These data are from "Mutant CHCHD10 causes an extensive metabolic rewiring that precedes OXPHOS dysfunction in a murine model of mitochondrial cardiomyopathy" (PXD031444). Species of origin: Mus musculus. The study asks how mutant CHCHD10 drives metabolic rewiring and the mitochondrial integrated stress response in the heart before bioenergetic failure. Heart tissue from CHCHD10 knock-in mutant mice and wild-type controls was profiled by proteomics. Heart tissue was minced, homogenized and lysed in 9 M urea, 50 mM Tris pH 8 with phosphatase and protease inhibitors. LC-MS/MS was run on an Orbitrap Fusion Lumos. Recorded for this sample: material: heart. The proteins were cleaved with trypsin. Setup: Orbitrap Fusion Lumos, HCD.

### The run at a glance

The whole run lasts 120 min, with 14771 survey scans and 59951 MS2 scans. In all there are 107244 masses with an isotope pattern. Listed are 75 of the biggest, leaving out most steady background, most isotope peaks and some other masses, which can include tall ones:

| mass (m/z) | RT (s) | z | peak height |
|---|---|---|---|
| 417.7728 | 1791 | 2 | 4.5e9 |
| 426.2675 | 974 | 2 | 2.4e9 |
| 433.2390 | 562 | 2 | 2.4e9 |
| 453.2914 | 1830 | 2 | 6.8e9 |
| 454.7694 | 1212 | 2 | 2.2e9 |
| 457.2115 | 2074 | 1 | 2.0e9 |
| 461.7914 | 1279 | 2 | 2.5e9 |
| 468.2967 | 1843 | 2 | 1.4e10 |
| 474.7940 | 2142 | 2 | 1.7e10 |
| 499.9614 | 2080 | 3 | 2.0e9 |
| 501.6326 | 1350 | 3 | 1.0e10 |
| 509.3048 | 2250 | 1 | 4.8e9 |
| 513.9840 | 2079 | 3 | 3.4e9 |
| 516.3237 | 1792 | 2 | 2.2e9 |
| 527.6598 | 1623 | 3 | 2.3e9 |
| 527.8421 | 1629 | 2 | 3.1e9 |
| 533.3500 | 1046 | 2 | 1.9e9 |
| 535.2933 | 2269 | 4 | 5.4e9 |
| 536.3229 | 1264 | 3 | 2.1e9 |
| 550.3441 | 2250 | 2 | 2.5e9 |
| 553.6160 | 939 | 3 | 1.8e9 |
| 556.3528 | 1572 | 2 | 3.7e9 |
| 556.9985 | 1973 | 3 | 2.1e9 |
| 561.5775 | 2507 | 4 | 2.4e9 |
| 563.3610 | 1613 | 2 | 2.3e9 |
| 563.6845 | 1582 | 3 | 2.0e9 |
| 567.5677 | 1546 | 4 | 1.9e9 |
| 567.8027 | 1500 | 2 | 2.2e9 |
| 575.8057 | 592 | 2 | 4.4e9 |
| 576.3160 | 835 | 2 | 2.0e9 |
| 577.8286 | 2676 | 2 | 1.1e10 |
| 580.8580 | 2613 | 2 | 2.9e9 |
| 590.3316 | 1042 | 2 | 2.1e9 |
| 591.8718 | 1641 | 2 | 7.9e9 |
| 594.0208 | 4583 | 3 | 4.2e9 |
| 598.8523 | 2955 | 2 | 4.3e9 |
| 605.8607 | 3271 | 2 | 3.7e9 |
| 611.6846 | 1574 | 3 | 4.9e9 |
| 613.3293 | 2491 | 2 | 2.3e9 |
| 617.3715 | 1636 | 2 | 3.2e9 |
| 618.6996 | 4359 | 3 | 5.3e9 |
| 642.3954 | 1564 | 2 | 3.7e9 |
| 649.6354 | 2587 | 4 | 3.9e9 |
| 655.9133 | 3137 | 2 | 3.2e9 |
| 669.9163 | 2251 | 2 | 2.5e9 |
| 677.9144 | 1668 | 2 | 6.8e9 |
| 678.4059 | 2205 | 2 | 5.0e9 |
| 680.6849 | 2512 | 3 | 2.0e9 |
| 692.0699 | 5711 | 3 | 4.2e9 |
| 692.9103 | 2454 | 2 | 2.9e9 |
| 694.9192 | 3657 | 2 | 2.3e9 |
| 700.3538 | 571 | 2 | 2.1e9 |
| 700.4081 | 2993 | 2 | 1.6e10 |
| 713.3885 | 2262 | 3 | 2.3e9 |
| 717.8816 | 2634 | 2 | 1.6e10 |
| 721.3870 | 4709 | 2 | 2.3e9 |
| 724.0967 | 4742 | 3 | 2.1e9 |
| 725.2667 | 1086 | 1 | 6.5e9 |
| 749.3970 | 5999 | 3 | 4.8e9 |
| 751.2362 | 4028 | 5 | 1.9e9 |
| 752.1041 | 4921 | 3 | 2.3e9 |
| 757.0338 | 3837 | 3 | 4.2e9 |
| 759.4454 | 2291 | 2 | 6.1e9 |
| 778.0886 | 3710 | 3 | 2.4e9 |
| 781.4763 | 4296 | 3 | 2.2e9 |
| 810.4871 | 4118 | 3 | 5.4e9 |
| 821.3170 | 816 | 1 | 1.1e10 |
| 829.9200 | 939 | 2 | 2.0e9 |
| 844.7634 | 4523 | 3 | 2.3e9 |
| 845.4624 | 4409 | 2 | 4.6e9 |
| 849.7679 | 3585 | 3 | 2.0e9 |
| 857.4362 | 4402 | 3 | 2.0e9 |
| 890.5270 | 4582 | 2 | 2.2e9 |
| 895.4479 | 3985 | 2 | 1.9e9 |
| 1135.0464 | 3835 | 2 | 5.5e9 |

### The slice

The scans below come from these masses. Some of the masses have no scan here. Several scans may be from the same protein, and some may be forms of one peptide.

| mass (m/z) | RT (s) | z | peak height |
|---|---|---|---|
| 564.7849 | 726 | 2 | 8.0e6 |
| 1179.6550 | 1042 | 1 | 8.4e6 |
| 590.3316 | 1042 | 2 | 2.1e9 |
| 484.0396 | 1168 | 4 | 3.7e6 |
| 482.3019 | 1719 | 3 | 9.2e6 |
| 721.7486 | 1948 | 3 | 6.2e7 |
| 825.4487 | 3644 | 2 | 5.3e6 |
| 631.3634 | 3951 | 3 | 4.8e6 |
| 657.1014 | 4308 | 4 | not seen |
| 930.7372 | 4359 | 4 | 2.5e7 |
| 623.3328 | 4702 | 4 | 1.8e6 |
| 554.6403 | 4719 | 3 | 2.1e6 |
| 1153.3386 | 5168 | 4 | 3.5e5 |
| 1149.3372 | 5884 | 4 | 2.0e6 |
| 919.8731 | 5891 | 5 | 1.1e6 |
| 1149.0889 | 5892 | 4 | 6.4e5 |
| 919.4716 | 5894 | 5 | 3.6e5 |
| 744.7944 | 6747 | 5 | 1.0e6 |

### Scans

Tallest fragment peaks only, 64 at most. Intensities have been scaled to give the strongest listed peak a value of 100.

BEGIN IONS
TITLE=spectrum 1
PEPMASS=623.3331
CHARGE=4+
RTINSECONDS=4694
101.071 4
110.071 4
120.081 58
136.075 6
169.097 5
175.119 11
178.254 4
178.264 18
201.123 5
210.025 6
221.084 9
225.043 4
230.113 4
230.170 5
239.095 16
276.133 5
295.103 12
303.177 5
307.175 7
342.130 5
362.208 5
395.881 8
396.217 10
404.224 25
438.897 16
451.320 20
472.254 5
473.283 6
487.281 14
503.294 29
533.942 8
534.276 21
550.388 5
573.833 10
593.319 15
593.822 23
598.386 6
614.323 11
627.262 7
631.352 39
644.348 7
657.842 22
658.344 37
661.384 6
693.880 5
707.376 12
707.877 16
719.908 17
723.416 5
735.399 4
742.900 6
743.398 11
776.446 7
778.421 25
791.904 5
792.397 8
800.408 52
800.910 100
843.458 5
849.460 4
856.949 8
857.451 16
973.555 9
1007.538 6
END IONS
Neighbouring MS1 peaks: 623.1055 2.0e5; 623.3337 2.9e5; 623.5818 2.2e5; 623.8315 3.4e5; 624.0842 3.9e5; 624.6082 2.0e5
Likeliest peptide: (tmtpro)-FRDLHPDEVADLFQVTQR
Confidence: high
Alternatives: nothing close
Protein: Bis(5'-adenosyl)-triphosphatase (Fhit, O89106)
Interpreted peaks: {"y1": 175.119, "y2": 303.177, "y3": 404.224, "y4": 503.294, "y5": 631.352, "y6": 778.421, "b3": 723.416, "b3^2": 362.208, "b5": 973.555, "b5^2": 487.281, "b7^2": 593.319, "b7^3": 395.881, "b8^2": 657.842, "b8^3": 438.897, "b9^2": 707.376, "b10^2": 742.900, "b11^2": 800.408, "b11^3": 533.942, "b12^2": 856.949, "y5-17": 614.323, "y5-18^2": 307.175, "int VT": 201.123, "int TQ": 230.113, "int FQ": 276.133, "int PDE": 342.130, "int PDEVAD": 627.262, "immonium Q": 101.071, "immonium H": 110.071, "immonium F": 120.081, "b7^3 13C": 396.217, "b9^2 13C": 707.877, "b11^2 13C": 800.910, "b12^2 13C": 857.451}

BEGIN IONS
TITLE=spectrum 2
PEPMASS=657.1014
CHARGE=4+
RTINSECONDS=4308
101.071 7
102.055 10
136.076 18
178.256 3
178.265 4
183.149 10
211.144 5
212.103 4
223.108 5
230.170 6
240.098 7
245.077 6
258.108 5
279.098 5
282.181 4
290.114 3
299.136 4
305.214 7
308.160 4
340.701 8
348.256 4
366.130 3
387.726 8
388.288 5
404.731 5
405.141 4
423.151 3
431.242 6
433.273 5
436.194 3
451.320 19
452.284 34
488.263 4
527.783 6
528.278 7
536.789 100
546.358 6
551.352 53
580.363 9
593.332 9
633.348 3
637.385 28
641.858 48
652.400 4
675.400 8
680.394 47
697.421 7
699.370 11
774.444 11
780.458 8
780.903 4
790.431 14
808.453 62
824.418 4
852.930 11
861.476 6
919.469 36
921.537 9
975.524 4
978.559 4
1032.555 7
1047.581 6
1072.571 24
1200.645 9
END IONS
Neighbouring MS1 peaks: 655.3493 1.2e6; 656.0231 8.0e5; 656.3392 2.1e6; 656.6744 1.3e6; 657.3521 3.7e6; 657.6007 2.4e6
Likeliest peptide: (tmtpro)-FVEQLGSYDPLPNSHGEK(tmtpro)
Confidence: high
Alternatives: nothing close
Protein: Small ribosomal subunit protein bS16m (Mrps16, Q9CPX7)
Interpreted peaks: {"y1": 451.320, "y2": 580.363, "y3": 637.385, "y4": 774.444, "y4^2": 387.726, "y5": 861.476, "y5^2": 431.242, "y6": 975.524, "y6^2": 488.263, "y7": 1072.571, "y7^2": 536.789, "y8^2": 593.332, "y9^2": 641.858, "y10^2": 699.370, "y11^2": 780.903, "y12^2": 824.418, "y13^2": 852.930, "b1": 452.284, "b2": 551.352, "b3": 680.394, "b4": 808.453, "b5": 921.537, "b6": 978.559, "y7-18^2": 527.783, "y7-17^2": 528.278, "y9-17^2": 633.348, "b7-18": 1047.581, "a3": 652.400, "a4": 780.458, "int PL-28": 183.149, "int PL": 211.144, "int PN": 212.103, "int EQ-18": 240.098, "int EQ": 258.108, "int YD": 279.098, "int PNS": 299.136, "int SYD": 366.130, "int GSYD": 423.151, "int PNSH": 436.194, "immonium Q": 101.071, "immonium E": 102.055, "immonium Y": 136.076, "cleaved tag": 305.214}

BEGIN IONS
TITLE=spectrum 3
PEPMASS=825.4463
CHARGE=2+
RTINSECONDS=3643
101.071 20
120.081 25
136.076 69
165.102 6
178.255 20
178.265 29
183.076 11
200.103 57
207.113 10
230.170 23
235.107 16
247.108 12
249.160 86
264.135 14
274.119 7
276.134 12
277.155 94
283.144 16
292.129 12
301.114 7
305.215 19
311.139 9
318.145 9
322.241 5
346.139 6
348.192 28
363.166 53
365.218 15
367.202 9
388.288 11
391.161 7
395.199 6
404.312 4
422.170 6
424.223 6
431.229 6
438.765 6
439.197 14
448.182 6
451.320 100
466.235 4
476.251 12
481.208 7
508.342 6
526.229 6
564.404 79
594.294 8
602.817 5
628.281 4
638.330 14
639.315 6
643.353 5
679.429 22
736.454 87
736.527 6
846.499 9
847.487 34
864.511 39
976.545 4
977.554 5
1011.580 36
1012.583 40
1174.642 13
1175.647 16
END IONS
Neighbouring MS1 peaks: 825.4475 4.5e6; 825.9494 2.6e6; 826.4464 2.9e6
Likeliest peptide: LYAQYFQGDLK(tmtpro)
Confidence: high
Alternatives: nothing close
Protein: [Pyruvate dehydrogenase (acetyl-transferring)] kinase isozyme 1, mitochondrial (Pdk1, Q8BFP9)
Interpreted peaks: {"y1": 451.320, "y2": 564.404, "y3": 679.429, "y4": 736.454, "y5": 864.511, "y6": 1011.580, "y7": 1174.642, "b2": 277.155, "b3": 348.192, "b4": 476.251, "b5": 639.315, "y5-18": 846.499, "y5-17": 847.487, "a2": 249.160, "int AQ": 200.103, "int YA-28": 207.113, "int YA": 235.107, "int QY-28": 264.135, "int FQ": 276.134, "int YF-28": 283.144, "int QY": 292.129, "int QGD": 301.114, "int YF": 311.139, "int YAQ": 363.166, "int QYF": 439.197, "int FQGD": 448.182, "int YAQY": 526.229, "immonium Q": 101.071, "immonium F": 120.081, "immonium Y": 136.076, "cleaved tag": 305.215, "y6 13C": 1012.583, "y7 13C": 1175.647}

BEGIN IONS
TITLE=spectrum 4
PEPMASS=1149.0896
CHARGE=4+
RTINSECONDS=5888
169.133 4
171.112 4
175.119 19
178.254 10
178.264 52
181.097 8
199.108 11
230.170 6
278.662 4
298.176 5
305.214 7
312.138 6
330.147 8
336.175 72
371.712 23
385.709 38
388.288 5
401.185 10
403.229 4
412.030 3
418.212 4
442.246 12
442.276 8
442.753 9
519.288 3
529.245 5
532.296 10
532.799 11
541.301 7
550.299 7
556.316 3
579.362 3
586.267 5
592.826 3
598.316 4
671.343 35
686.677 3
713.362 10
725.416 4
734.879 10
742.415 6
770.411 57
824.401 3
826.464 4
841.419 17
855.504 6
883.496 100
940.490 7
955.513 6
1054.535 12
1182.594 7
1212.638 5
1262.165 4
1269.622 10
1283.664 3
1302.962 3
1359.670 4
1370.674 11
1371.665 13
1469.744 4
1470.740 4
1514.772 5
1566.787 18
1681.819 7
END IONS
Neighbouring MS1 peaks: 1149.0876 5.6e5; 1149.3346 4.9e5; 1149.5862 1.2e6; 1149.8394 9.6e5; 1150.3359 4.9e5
Likeliest peptide: (tmtpro)-HNDVIPTMAQGVTEYK(tmtpro)ESFGVDPVTSQNVQYFLDR
Confidence: high
Alternatives: nothing close
Protein: [Pyruvate dehydrogenase (acetyl-transferring)] kinase isozyme 1, mitochondrial (Pdk1, Q8BFP9)
Interpreted peaks: {"y1": 175.119, "y3": 403.229, "y4": 550.299, "y5": 713.362, "y6": 841.419, "y7": 940.490, "y8": 1054.535, "y9": 1182.594, "y10": 1269.622, "y11": 1370.674, "y12": 1469.744, "y13": 1566.787, "y14": 1681.819, "b1": 442.276, "b2": 556.316, "b2^2": 278.662, "b3": 671.343, "b3^2": 336.175, "b4": 770.411, "b4^2": 385.709, "b5": 883.496, "b7^2": 541.301, "b8": 1212.638, "b9": 1283.664, "b11^2": 734.879, "y6-17": 824.401, "a4": 742.415, "a5": 855.504, "int PT-28": 171.112, "int PT-18": 181.097, "int PT": 199.108, "int PVT": 298.176, "int PTM-18": 312.138, "int PTM": 330.147, "int PTMA": 401.185, "int PTMAQ": 529.245, "int PTMAQG": 586.267, "int EYK(tmtpro)": 725.416, "int TEYK(tmtpro)": 826.464, "cleaved tag": 305.214, "y12 13C": 1470.740}

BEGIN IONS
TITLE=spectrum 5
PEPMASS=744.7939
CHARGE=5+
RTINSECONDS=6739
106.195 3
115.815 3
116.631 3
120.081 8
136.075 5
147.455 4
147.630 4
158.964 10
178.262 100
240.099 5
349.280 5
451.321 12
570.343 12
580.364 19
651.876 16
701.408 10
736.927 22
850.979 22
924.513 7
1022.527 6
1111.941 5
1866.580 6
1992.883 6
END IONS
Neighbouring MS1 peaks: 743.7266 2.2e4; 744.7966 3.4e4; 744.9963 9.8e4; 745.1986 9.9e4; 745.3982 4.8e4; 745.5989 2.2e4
Likeliest peptide: (tmtpro)-EK(tmtpro)LC(cam)YVALDFEQEMATAASSSSLEK(tmtpro)
Confidence: fairly high
Alternatives: nothing close
Protein: Actin, cytoplasmic 2 (Actg1, P63260) (or a close relative)
Interpreted peaks: {"y1": 451.321, "y2": 580.364, "b4^2": 570.343, "b5^2": 651.876, "b6^2": 701.408, "b7^2": 736.927, "b9^2": 850.979, "b10^2": 924.513, "immonium F": 120.081, "immonium Y": 136.075}

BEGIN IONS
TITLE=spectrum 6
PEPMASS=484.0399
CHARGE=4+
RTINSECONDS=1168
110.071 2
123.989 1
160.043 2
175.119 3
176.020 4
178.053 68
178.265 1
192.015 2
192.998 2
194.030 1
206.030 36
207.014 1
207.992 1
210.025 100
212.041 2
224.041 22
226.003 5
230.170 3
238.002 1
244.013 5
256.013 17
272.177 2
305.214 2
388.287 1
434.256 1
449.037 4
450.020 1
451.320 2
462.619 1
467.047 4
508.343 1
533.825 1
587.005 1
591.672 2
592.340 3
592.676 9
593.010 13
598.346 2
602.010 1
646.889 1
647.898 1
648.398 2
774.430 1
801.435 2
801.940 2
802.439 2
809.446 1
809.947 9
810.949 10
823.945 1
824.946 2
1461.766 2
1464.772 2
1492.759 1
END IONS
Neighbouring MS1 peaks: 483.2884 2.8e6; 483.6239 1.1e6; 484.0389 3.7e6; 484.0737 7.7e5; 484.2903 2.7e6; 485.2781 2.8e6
Likeliest peptide: (tmtpro)-AK(tmtpro)EEEMK(tmtpro)R
Confidence: fairly high
Alternatives: nothing close
Protein: [F-actin]-monooxygenase MICAL1 (Mical1, Q8VDP3)
Interpreted peaks: {"y1": 175.119, "y4^2": 434.256, "b4^2": 533.825, "b5^2": 598.346, "cleaved tag": 305.214}

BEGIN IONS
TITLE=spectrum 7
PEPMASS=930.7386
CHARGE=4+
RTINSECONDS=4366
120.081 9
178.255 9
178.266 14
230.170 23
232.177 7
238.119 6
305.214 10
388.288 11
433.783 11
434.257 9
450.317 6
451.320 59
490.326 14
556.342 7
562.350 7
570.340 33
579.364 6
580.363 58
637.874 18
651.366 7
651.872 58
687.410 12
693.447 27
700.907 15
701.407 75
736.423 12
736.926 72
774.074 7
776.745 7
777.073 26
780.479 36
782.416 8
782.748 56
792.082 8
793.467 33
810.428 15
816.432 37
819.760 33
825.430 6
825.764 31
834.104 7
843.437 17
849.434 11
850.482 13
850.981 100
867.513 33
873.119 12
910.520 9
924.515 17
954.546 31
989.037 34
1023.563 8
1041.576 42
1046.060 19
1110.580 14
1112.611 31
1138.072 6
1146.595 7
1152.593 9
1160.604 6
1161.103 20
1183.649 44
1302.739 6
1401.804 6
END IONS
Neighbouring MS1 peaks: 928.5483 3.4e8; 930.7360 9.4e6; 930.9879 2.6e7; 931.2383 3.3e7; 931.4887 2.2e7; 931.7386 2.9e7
Same neutral mass as scan 5, in a different charge state, but 40 min earlier. The peaks in common include that scan's b4^2, b5^2, b6^2, b7^2, b9^2, b10^2, y1 and y2.
Likeliest peptide: (tmtpro)-EK(tmtpro)LC(cam)YVALDFEQEMATAASSSSLEK(tmtpro)
Confidence: high
Alternatives: nothing close
Protein: Actin, cytoplasmic 2 (Actg1, P63260) (or a close relative)
Interpreted peaks: {"y1": 451.320, "y2": 580.363, "y3": 693.447, "y4": 780.479, "y5": 867.513, "y6": 954.546, "y7": 1041.576, "y8": 1112.611, "y9": 1183.649, "b1": 434.257, "b2^2": 433.783, "b3^2": 490.326, "b4^2": 570.340, "b5": 1302.739, "b5^2": 651.872, "b6": 1401.804, "b6^2": 701.407, "b7^2": 736.926, "b8^2": 793.467, "b9^2": 850.981, "b10^2": 924.515, "b11^2": 989.037, "y2-18": 562.350, "y5-17": 850.482, "y7-18": 1023.563, "immonium F": 120.081, "cleaved tag": 305.214}

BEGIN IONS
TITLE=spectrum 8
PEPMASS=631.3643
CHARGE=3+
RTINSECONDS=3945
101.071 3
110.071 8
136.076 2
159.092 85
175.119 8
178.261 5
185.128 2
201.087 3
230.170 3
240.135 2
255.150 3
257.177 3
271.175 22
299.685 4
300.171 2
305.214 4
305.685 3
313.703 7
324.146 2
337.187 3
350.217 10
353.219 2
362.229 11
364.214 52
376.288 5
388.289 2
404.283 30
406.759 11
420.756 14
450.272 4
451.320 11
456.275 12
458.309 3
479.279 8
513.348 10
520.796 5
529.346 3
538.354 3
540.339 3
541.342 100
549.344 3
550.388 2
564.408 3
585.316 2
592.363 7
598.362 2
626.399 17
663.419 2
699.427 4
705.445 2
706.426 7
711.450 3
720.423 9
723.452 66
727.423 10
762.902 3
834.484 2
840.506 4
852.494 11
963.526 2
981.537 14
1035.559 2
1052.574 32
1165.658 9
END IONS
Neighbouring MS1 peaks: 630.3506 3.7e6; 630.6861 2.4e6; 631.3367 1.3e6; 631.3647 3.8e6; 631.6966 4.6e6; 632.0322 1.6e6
Likeliest peptide: (tmtpro)-VHWIAEEPPAALVR
Confidence: high
Alternatives: nothing close
Protein: Mitochondrial tRNA-specific 2-thiouridylase 1 (Trmu, Q9DAT5)
Interpreted peaks: {"y1": 175.119, "y4": 458.309, "y5": 529.346, "y6": 626.399, "y6^2": 313.703, "y7": 723.452, "y7^2": 362.229, "y8": 852.494, "y9": 981.537, "y10": 1052.574, "y11": 1165.658, "b1": 404.283, "b2": 541.342, "b2^2": 271.175, "b3": 727.423, "b3^2": 364.214, "b4": 840.506, "b4^2": 420.756, "b5^2": 456.275, "b6^2": 520.796, "b7^2": 585.316, "y7-17": 706.426, "y8-18": 834.484, "y9-18": 963.526, "a1": 376.288, "a2": 513.348, "a3": 699.427, "int IA": 185.128, "int AE": 201.087, "int PAA": 240.135, "int WI": 300.171, "int HW": 324.146, "int PPAA": 337.187, "int PAAL": 353.219, "int PPAAL": 450.272, "immonium H": 110.071, "immonium W": 159.092, "cleaved tag": 305.214}

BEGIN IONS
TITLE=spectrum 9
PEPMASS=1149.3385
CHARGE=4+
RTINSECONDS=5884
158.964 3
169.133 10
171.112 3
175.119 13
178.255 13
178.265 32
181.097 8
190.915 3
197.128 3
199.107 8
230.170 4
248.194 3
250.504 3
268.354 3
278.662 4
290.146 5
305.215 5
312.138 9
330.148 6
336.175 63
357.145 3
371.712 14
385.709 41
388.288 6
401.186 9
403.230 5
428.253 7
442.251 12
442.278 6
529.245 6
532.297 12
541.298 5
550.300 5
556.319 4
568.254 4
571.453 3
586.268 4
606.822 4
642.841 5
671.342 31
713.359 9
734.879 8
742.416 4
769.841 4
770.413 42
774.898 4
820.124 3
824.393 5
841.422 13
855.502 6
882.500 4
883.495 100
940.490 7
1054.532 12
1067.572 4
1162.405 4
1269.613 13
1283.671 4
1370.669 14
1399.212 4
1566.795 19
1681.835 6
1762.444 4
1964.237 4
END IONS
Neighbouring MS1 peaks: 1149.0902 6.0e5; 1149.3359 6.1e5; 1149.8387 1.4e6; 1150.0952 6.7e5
Likeliest peptide: (tmtpro)-HNDVIPTMAQGVTEYK(tmtpro)ESFGVDPVTSQNVQYFLDR selected as M+1
Confidence: high
Alternatives: nothing close
Protein: [Pyruvate dehydrogenase (acetyl-transferring)] kinase isozyme 1, mitochondrial (Pdk1, Q8BFP9)
Interpreted peaks: {"y1": 175.119, "y2": 290.146, "y3": 403.230, "y4": 550.300, "y5": 713.359, "y6": 841.422, "y7": 940.490, "y8": 1054.532, "y10": 1269.613, "y11": 1370.669, "y13": 1566.795, "y14": 1681.835, "b1": 442.278, "b2": 556.319, "b2^2": 278.662, "b3": 671.342, "b3^2": 336.175, "b4": 770.413, "b4^2": 385.709, "b5": 883.495, "b5^2": 442.251, "b7^2": 541.298, "b8^2": 606.822, "b9": 1283.671, "b11^2": 734.879, "y6-17": 824.393, "y13-18^2": 774.898, "a4": 742.416, "a5": 855.502, "int PV-28": 169.133, "int PT-28": 171.112, "int PT-18": 181.097, "int PV": 197.128, "int PT": 199.107, "int PTM-18": 312.138, "int PTM": 330.148, "int PTMA": 401.186, "int PTMAQ": 529.245, "int PTMAQG": 586.268, "cleaved tag": 305.215}

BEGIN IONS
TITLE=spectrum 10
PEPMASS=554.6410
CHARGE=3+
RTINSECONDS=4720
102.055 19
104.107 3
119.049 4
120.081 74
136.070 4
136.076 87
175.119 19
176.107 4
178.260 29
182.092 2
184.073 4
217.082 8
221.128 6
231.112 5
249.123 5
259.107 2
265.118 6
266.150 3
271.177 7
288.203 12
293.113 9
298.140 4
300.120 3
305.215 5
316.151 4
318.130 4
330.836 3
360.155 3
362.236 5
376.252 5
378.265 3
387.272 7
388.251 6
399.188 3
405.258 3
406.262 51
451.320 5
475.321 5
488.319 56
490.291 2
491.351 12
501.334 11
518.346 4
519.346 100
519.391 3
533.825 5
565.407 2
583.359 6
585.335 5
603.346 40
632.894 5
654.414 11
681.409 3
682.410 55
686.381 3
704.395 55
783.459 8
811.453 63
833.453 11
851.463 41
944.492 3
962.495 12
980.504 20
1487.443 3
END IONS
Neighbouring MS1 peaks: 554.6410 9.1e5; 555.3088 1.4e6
Likeliest peptide: (tmtpro)-TIYEFTDTVIR
Confidence: high
Alternatives: nothing close
Protein: [Pyruvate dehydrogenase (acetyl-transferring)] kinase isozyme 1, mitochondrial (Pdk1, Q8BFP9)
Interpreted peaks: {"y1": 175.119, "y2": 288.203, "y3": 387.272, "y4": 488.319, "y5": 603.346, "y6": 704.395, "y7": 851.463, "y8": 980.504, "b1": 406.262, "b2": 519.346, "b3": 682.410, "b4": 811.453, "y2-17": 271.177, "y5-18": 585.335, "y6-18": 686.381, "y7-18": 833.453, "y8-18": 962.495, "b2-18": 501.334, "a1": 378.265, "a2": 491.351, "a3": 654.414, "a4": 783.459, "int TD": 217.082, "int FT-28": 221.128, "int FT-18": 231.112, "int FT": 249.123, "int YE-28": 265.118, "int YE": 293.113, "int DTV-18": 298.140, "int TDT-18": 300.120, "int DTV": 316.151, "int TDT": 318.130, "immonium E": 102.055, "immonium F": 120.081, "immonium Y": 136.076, "cleaved tag": 305.215}

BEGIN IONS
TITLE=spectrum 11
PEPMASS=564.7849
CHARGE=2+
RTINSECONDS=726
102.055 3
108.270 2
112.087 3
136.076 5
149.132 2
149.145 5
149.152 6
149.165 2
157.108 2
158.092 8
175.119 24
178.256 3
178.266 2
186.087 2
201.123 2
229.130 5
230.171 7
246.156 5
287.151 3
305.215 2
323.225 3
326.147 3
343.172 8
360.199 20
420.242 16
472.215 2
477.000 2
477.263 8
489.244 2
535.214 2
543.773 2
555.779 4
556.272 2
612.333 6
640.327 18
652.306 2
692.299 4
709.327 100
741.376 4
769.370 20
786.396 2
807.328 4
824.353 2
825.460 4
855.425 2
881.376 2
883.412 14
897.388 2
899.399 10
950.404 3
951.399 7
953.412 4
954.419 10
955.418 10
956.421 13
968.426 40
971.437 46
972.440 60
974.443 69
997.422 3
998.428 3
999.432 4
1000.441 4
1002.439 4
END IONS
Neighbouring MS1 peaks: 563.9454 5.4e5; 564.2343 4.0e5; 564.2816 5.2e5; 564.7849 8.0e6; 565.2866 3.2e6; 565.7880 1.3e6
Likeliest peptide: (tmtpro)-DGYENAR
Confidence: high
Alternatives: nothing close
Protein: [Pyruvate dehydrogenase (acetyl-transferring)] kinase isozyme 1, mitochondrial (Pdk1, Q8BFP9)
Interpreted peaks: {"y1": 175.119, "y2": 246.156, "y3": 360.199, "y4": 489.244, "y5": 652.306, "y6": 709.327, "b1": 420.242, "b2": 477.263, "b3": 640.327, "b4": 769.370, "b5": 883.412, "y1-18": 157.108, "y1-17": 158.092, "y2-17": 229.130, "y3-17": 343.172, "y4-17": 472.215, "y6-17": 692.299, "a3": 612.333, "a4": 741.376, "precursor-18^2": 555.779, "precursor-17^2": 556.272, "int NA": 186.087, "immonium E": 102.055, "immonium R-17": 112.087, "immonium Y": 136.076, "cleaved tag": 305.215}

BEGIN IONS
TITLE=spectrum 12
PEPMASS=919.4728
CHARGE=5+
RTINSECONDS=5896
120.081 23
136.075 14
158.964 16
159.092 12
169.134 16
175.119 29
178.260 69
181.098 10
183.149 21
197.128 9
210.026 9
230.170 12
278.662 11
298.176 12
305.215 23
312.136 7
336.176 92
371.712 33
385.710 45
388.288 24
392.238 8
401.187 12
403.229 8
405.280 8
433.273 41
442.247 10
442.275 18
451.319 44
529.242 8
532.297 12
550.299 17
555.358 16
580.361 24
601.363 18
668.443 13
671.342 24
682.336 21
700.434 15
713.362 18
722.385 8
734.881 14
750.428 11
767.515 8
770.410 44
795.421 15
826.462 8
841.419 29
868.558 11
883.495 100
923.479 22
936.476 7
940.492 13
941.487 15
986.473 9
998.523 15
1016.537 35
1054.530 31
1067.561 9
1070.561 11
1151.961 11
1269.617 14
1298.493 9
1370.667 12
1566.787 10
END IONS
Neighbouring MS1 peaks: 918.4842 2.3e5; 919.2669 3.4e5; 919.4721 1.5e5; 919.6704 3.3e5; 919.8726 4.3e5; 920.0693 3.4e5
Same neutral mass as scan 4, in a different charge state and at about the same time. Recurring here: that scan's y4, y5, y6, y7, y8, y10, y11 and y13.
Likeliest peptide: (tmtpro)-HNDVIPTMAQGVTEYK(tmtpro)ESFGVDPVTSQNVQYFLDR
Confidence: fairly high
Alternatives: nothing close
Protein: [Pyruvate dehydrogenase (acetyl-transferring)] kinase isozyme 1, mitochondrial (Pdk1, Q8BFP9)
Interpreted peaks: {"y1": 175.119, "y3": 403.229, "y4": 550.299, "y5": 713.362, "y6": 841.419, "y7": 940.492, "y8": 1054.530, "y10": 1269.617, "y11": 1370.667, "y13": 1566.787, "b1": 442.275, "b2^2": 278.662, "b3": 671.342, "b3^2": 336.176, "b4": 770.410, "b4^2": 385.710, "b5": 883.495, "b5^2": 442.247, "b11^2": 734.881, "int PV-28": 169.134, "int PV": 197.128, "int PVT": 298.176, "int PTMA": 401.187, "int PTMAQ": 529.242, "int TEYK(tmtpro)": 826.462, "immonium F": 120.081, "immonium Y": 136.075, "cleaved tag": 305.215, "y7 13C": 941.487}

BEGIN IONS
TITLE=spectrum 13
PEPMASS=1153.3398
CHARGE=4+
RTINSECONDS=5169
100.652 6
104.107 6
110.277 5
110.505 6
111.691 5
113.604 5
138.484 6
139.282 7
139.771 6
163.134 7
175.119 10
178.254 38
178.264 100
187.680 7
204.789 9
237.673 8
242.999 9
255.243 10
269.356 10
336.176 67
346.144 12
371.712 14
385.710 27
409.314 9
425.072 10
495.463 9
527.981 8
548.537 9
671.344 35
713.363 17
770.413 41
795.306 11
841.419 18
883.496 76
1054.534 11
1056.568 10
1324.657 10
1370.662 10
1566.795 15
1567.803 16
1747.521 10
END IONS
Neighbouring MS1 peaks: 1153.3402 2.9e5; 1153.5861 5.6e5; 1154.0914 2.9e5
Likeliest peptide: (tmtpro)-HNDVIPTM(ox)AQGVTEYK(tmtpro)ESFGVDPVTSQNVQYFLDR selected as M+1
Confidence: medium
Alternatives: (tmtpro)-HNDVIP(ox)TMAQGVTEYK(tmtpro)ESFGVDPVTSQNVQYFLDR selected as M+1, very low
Too few site-determining ions to place the modification firmly.
Protein: [Pyruvate dehydrogenase (acetyl-transferring)] kinase isozyme 1, mitochondrial (Pdk1, Q8BFP9)
Interpreted peaks for the leading candidate: {"y1": 175.119, "y5": 713.363, "y6": 841.419, "y8": 1054.534, "y11": 1370.662, "y13": 1566.795, "b3": 671.344, "b3^2": 336.176, "b4": 770.413, "b4^2": 385.710, "b5": 883.496, "int PTM(ox)": 346.144, "y13 13C": 1567.803}

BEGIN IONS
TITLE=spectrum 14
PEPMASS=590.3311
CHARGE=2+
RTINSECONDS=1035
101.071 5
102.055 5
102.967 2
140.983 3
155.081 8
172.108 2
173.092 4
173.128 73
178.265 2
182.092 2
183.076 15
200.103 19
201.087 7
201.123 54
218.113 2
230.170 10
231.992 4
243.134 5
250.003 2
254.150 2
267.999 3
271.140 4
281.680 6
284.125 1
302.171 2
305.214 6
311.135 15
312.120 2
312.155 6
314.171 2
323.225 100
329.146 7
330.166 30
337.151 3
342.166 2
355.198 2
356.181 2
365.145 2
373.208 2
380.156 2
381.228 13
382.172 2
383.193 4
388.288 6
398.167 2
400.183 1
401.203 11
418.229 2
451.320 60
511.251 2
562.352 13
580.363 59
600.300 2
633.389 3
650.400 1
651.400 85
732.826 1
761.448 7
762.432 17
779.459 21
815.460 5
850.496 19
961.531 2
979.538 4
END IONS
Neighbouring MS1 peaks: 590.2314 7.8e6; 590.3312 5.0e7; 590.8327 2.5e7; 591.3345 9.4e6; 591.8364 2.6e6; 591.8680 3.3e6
Likeliest peptide: (ac)-SLASGPSSK(tmtpro)
Confidence: fairly high
Alternatives: nothing close
Protein: Leucine-rich repeat-containing protein 52 (Lrrc52, Q5M8M9)
Interpreted peaks: {"y1": 451.320, "y5": 779.459, "b2": 243.134, "b3": 314.171, "b4": 401.203, "y5-18": 761.448, "y5-17": 762.432, "y5-18^2": 381.228, "b4-18": 383.193, "a1": 102.055, "a4": 373.208, "cleaved tag": 305.214}

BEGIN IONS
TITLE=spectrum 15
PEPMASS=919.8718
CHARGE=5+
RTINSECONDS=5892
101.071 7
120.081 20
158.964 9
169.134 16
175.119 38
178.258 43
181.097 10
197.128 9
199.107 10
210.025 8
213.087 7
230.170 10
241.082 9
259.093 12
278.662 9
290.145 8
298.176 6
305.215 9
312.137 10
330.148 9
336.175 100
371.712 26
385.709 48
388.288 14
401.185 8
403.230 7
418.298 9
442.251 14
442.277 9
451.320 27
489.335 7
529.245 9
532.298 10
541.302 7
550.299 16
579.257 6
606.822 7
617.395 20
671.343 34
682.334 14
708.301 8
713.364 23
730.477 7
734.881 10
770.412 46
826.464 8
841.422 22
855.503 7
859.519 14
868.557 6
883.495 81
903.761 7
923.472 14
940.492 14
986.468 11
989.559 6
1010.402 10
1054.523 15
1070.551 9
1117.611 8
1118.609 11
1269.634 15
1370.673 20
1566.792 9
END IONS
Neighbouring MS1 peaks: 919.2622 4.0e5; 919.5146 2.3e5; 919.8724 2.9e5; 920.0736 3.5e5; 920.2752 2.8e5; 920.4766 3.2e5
Likeliest peptide: (tmtpro)-HNDVIPTMAQGVTEYK(tmtpro)ESFGVDPVTSQNVQYFLDR selected as M+2
Confidence: high
Alternatives: nothing close
Protein: [Pyruvate dehydrogenase (acetyl-transferring)] kinase isozyme 1, mitochondrial (Pdk1, Q8BFP9)
Interpreted peaks: {"y1": 175.119, "y2": 290.145, "y3": 403.230, "y4": 550.299, "y5": 713.364, "y6": 841.422, "y7": 940.492, "y8": 1054.523, "y10": 1269.634, "y11": 1370.673, "y13": 1566.792, "b1": 442.277, "b2^2": 278.662, "b3": 671.343, "b3^2": 336.175, "b4": 770.412, "b4^2": 385.709, "b5": 883.495, "b5^2": 442.251, "b7^2": 541.302, "b8^2": 606.822, "b11^2": 734.881, "a5": 855.503, "int PV-28": 169.134, "int PT-18": 181.097, "int PV": 197.128, "int PT": 199.107, "int DP": 213.087, "int PVT": 298.176, "int PTM-18": 312.137, "int PTM": 330.148, "int PTMA": 401.185, "int PTMAQ": 529.245, "int TEYK(tmtpro)": 826.464, "immonium Q": 101.071, "immonium F": 120.081, "cleaved tag": 305.215}

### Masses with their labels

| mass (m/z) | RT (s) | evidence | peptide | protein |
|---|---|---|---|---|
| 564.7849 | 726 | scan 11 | (tmtpro)-DGYENAR | Pdk1 |
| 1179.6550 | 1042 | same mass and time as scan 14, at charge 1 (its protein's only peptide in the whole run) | (ac)-SLASGPSSK(tmtpro) | Lrrc52 (rests on one peptide) |
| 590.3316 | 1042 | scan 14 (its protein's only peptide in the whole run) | (ac)-SLASGPSSK(tmtpro) | Lrrc52 (rests on one peptide) |
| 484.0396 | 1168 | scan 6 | (tmtpro)-AK(tmtpro)EEEMK(tmtpro)R | Mical1 |
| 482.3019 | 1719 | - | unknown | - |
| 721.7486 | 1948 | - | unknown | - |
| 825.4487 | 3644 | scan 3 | LYAQYFQGDLK(tmtpro) | Pdk1 |
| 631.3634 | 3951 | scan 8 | (tmtpro)-VHWIAEEPPAALVR | Trmu |
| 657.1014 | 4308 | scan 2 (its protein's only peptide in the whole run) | (tmtpro)-FVEQLGSYDPLPNSHGEK(tmtpro) | Mrps16 (rests on one peptide) |
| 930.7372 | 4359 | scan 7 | (tmtpro)-EK(tmtpro)LC(cam)YVALDFEQEMATAASSSSLEK(tmtpro) | Actg1 (or a close relative) |
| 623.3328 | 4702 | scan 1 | (tmtpro)-FRDLHPDEVADLFQVTQR | Fhit |
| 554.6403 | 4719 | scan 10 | (tmtpro)-TIYEFTDTVIR | Pdk1 |
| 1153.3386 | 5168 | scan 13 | (tmtpro)-HNDVIPTM(ox)AQGVTEYK(tmtpro)ESFGVDPVTSQNVQYFLDR selected as M+1 (site uncertain) | Pdk1 |
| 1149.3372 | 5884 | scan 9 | (tmtpro)-HNDVIPTMAQGVTEYK(tmtpro)ESFGVDPVTSQNVQYFLDR selected as M+1 | Pdk1 |
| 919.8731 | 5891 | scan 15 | (tmtpro)-HNDVIPTMAQGVTEYK(tmtpro)ESFGVDPVTSQNVQYFLDR selected as M+2 | Pdk1 |
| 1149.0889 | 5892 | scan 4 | (tmtpro)-HNDVIPTMAQGVTEYK(tmtpro)ESFGVDPVTSQNVQYFLDR | Pdk1 |
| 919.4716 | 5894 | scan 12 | (tmtpro)-HNDVIPTMAQGVTEYK(tmtpro)ESFGVDPVTSQNVQYFLDR | Pdk1 |
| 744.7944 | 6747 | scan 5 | (tmtpro)-EK(tmtpro)LC(cam)YVALDFEQEMATAASSSSLEK(tmtpro) | Actg1 (or a close relative) |

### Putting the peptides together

- Scans 3, 4, 9, 10, 11, 12, 13 and 15: 4 peptides of [Pyruvate dehydrogenase (acetyl-transferring)] kinase isozyme 1, mitochondrial (Pdk1, Q8BFP9). These scans cover residues 134-144, 149-183, 229-235 and 362-372 of its 434 residues.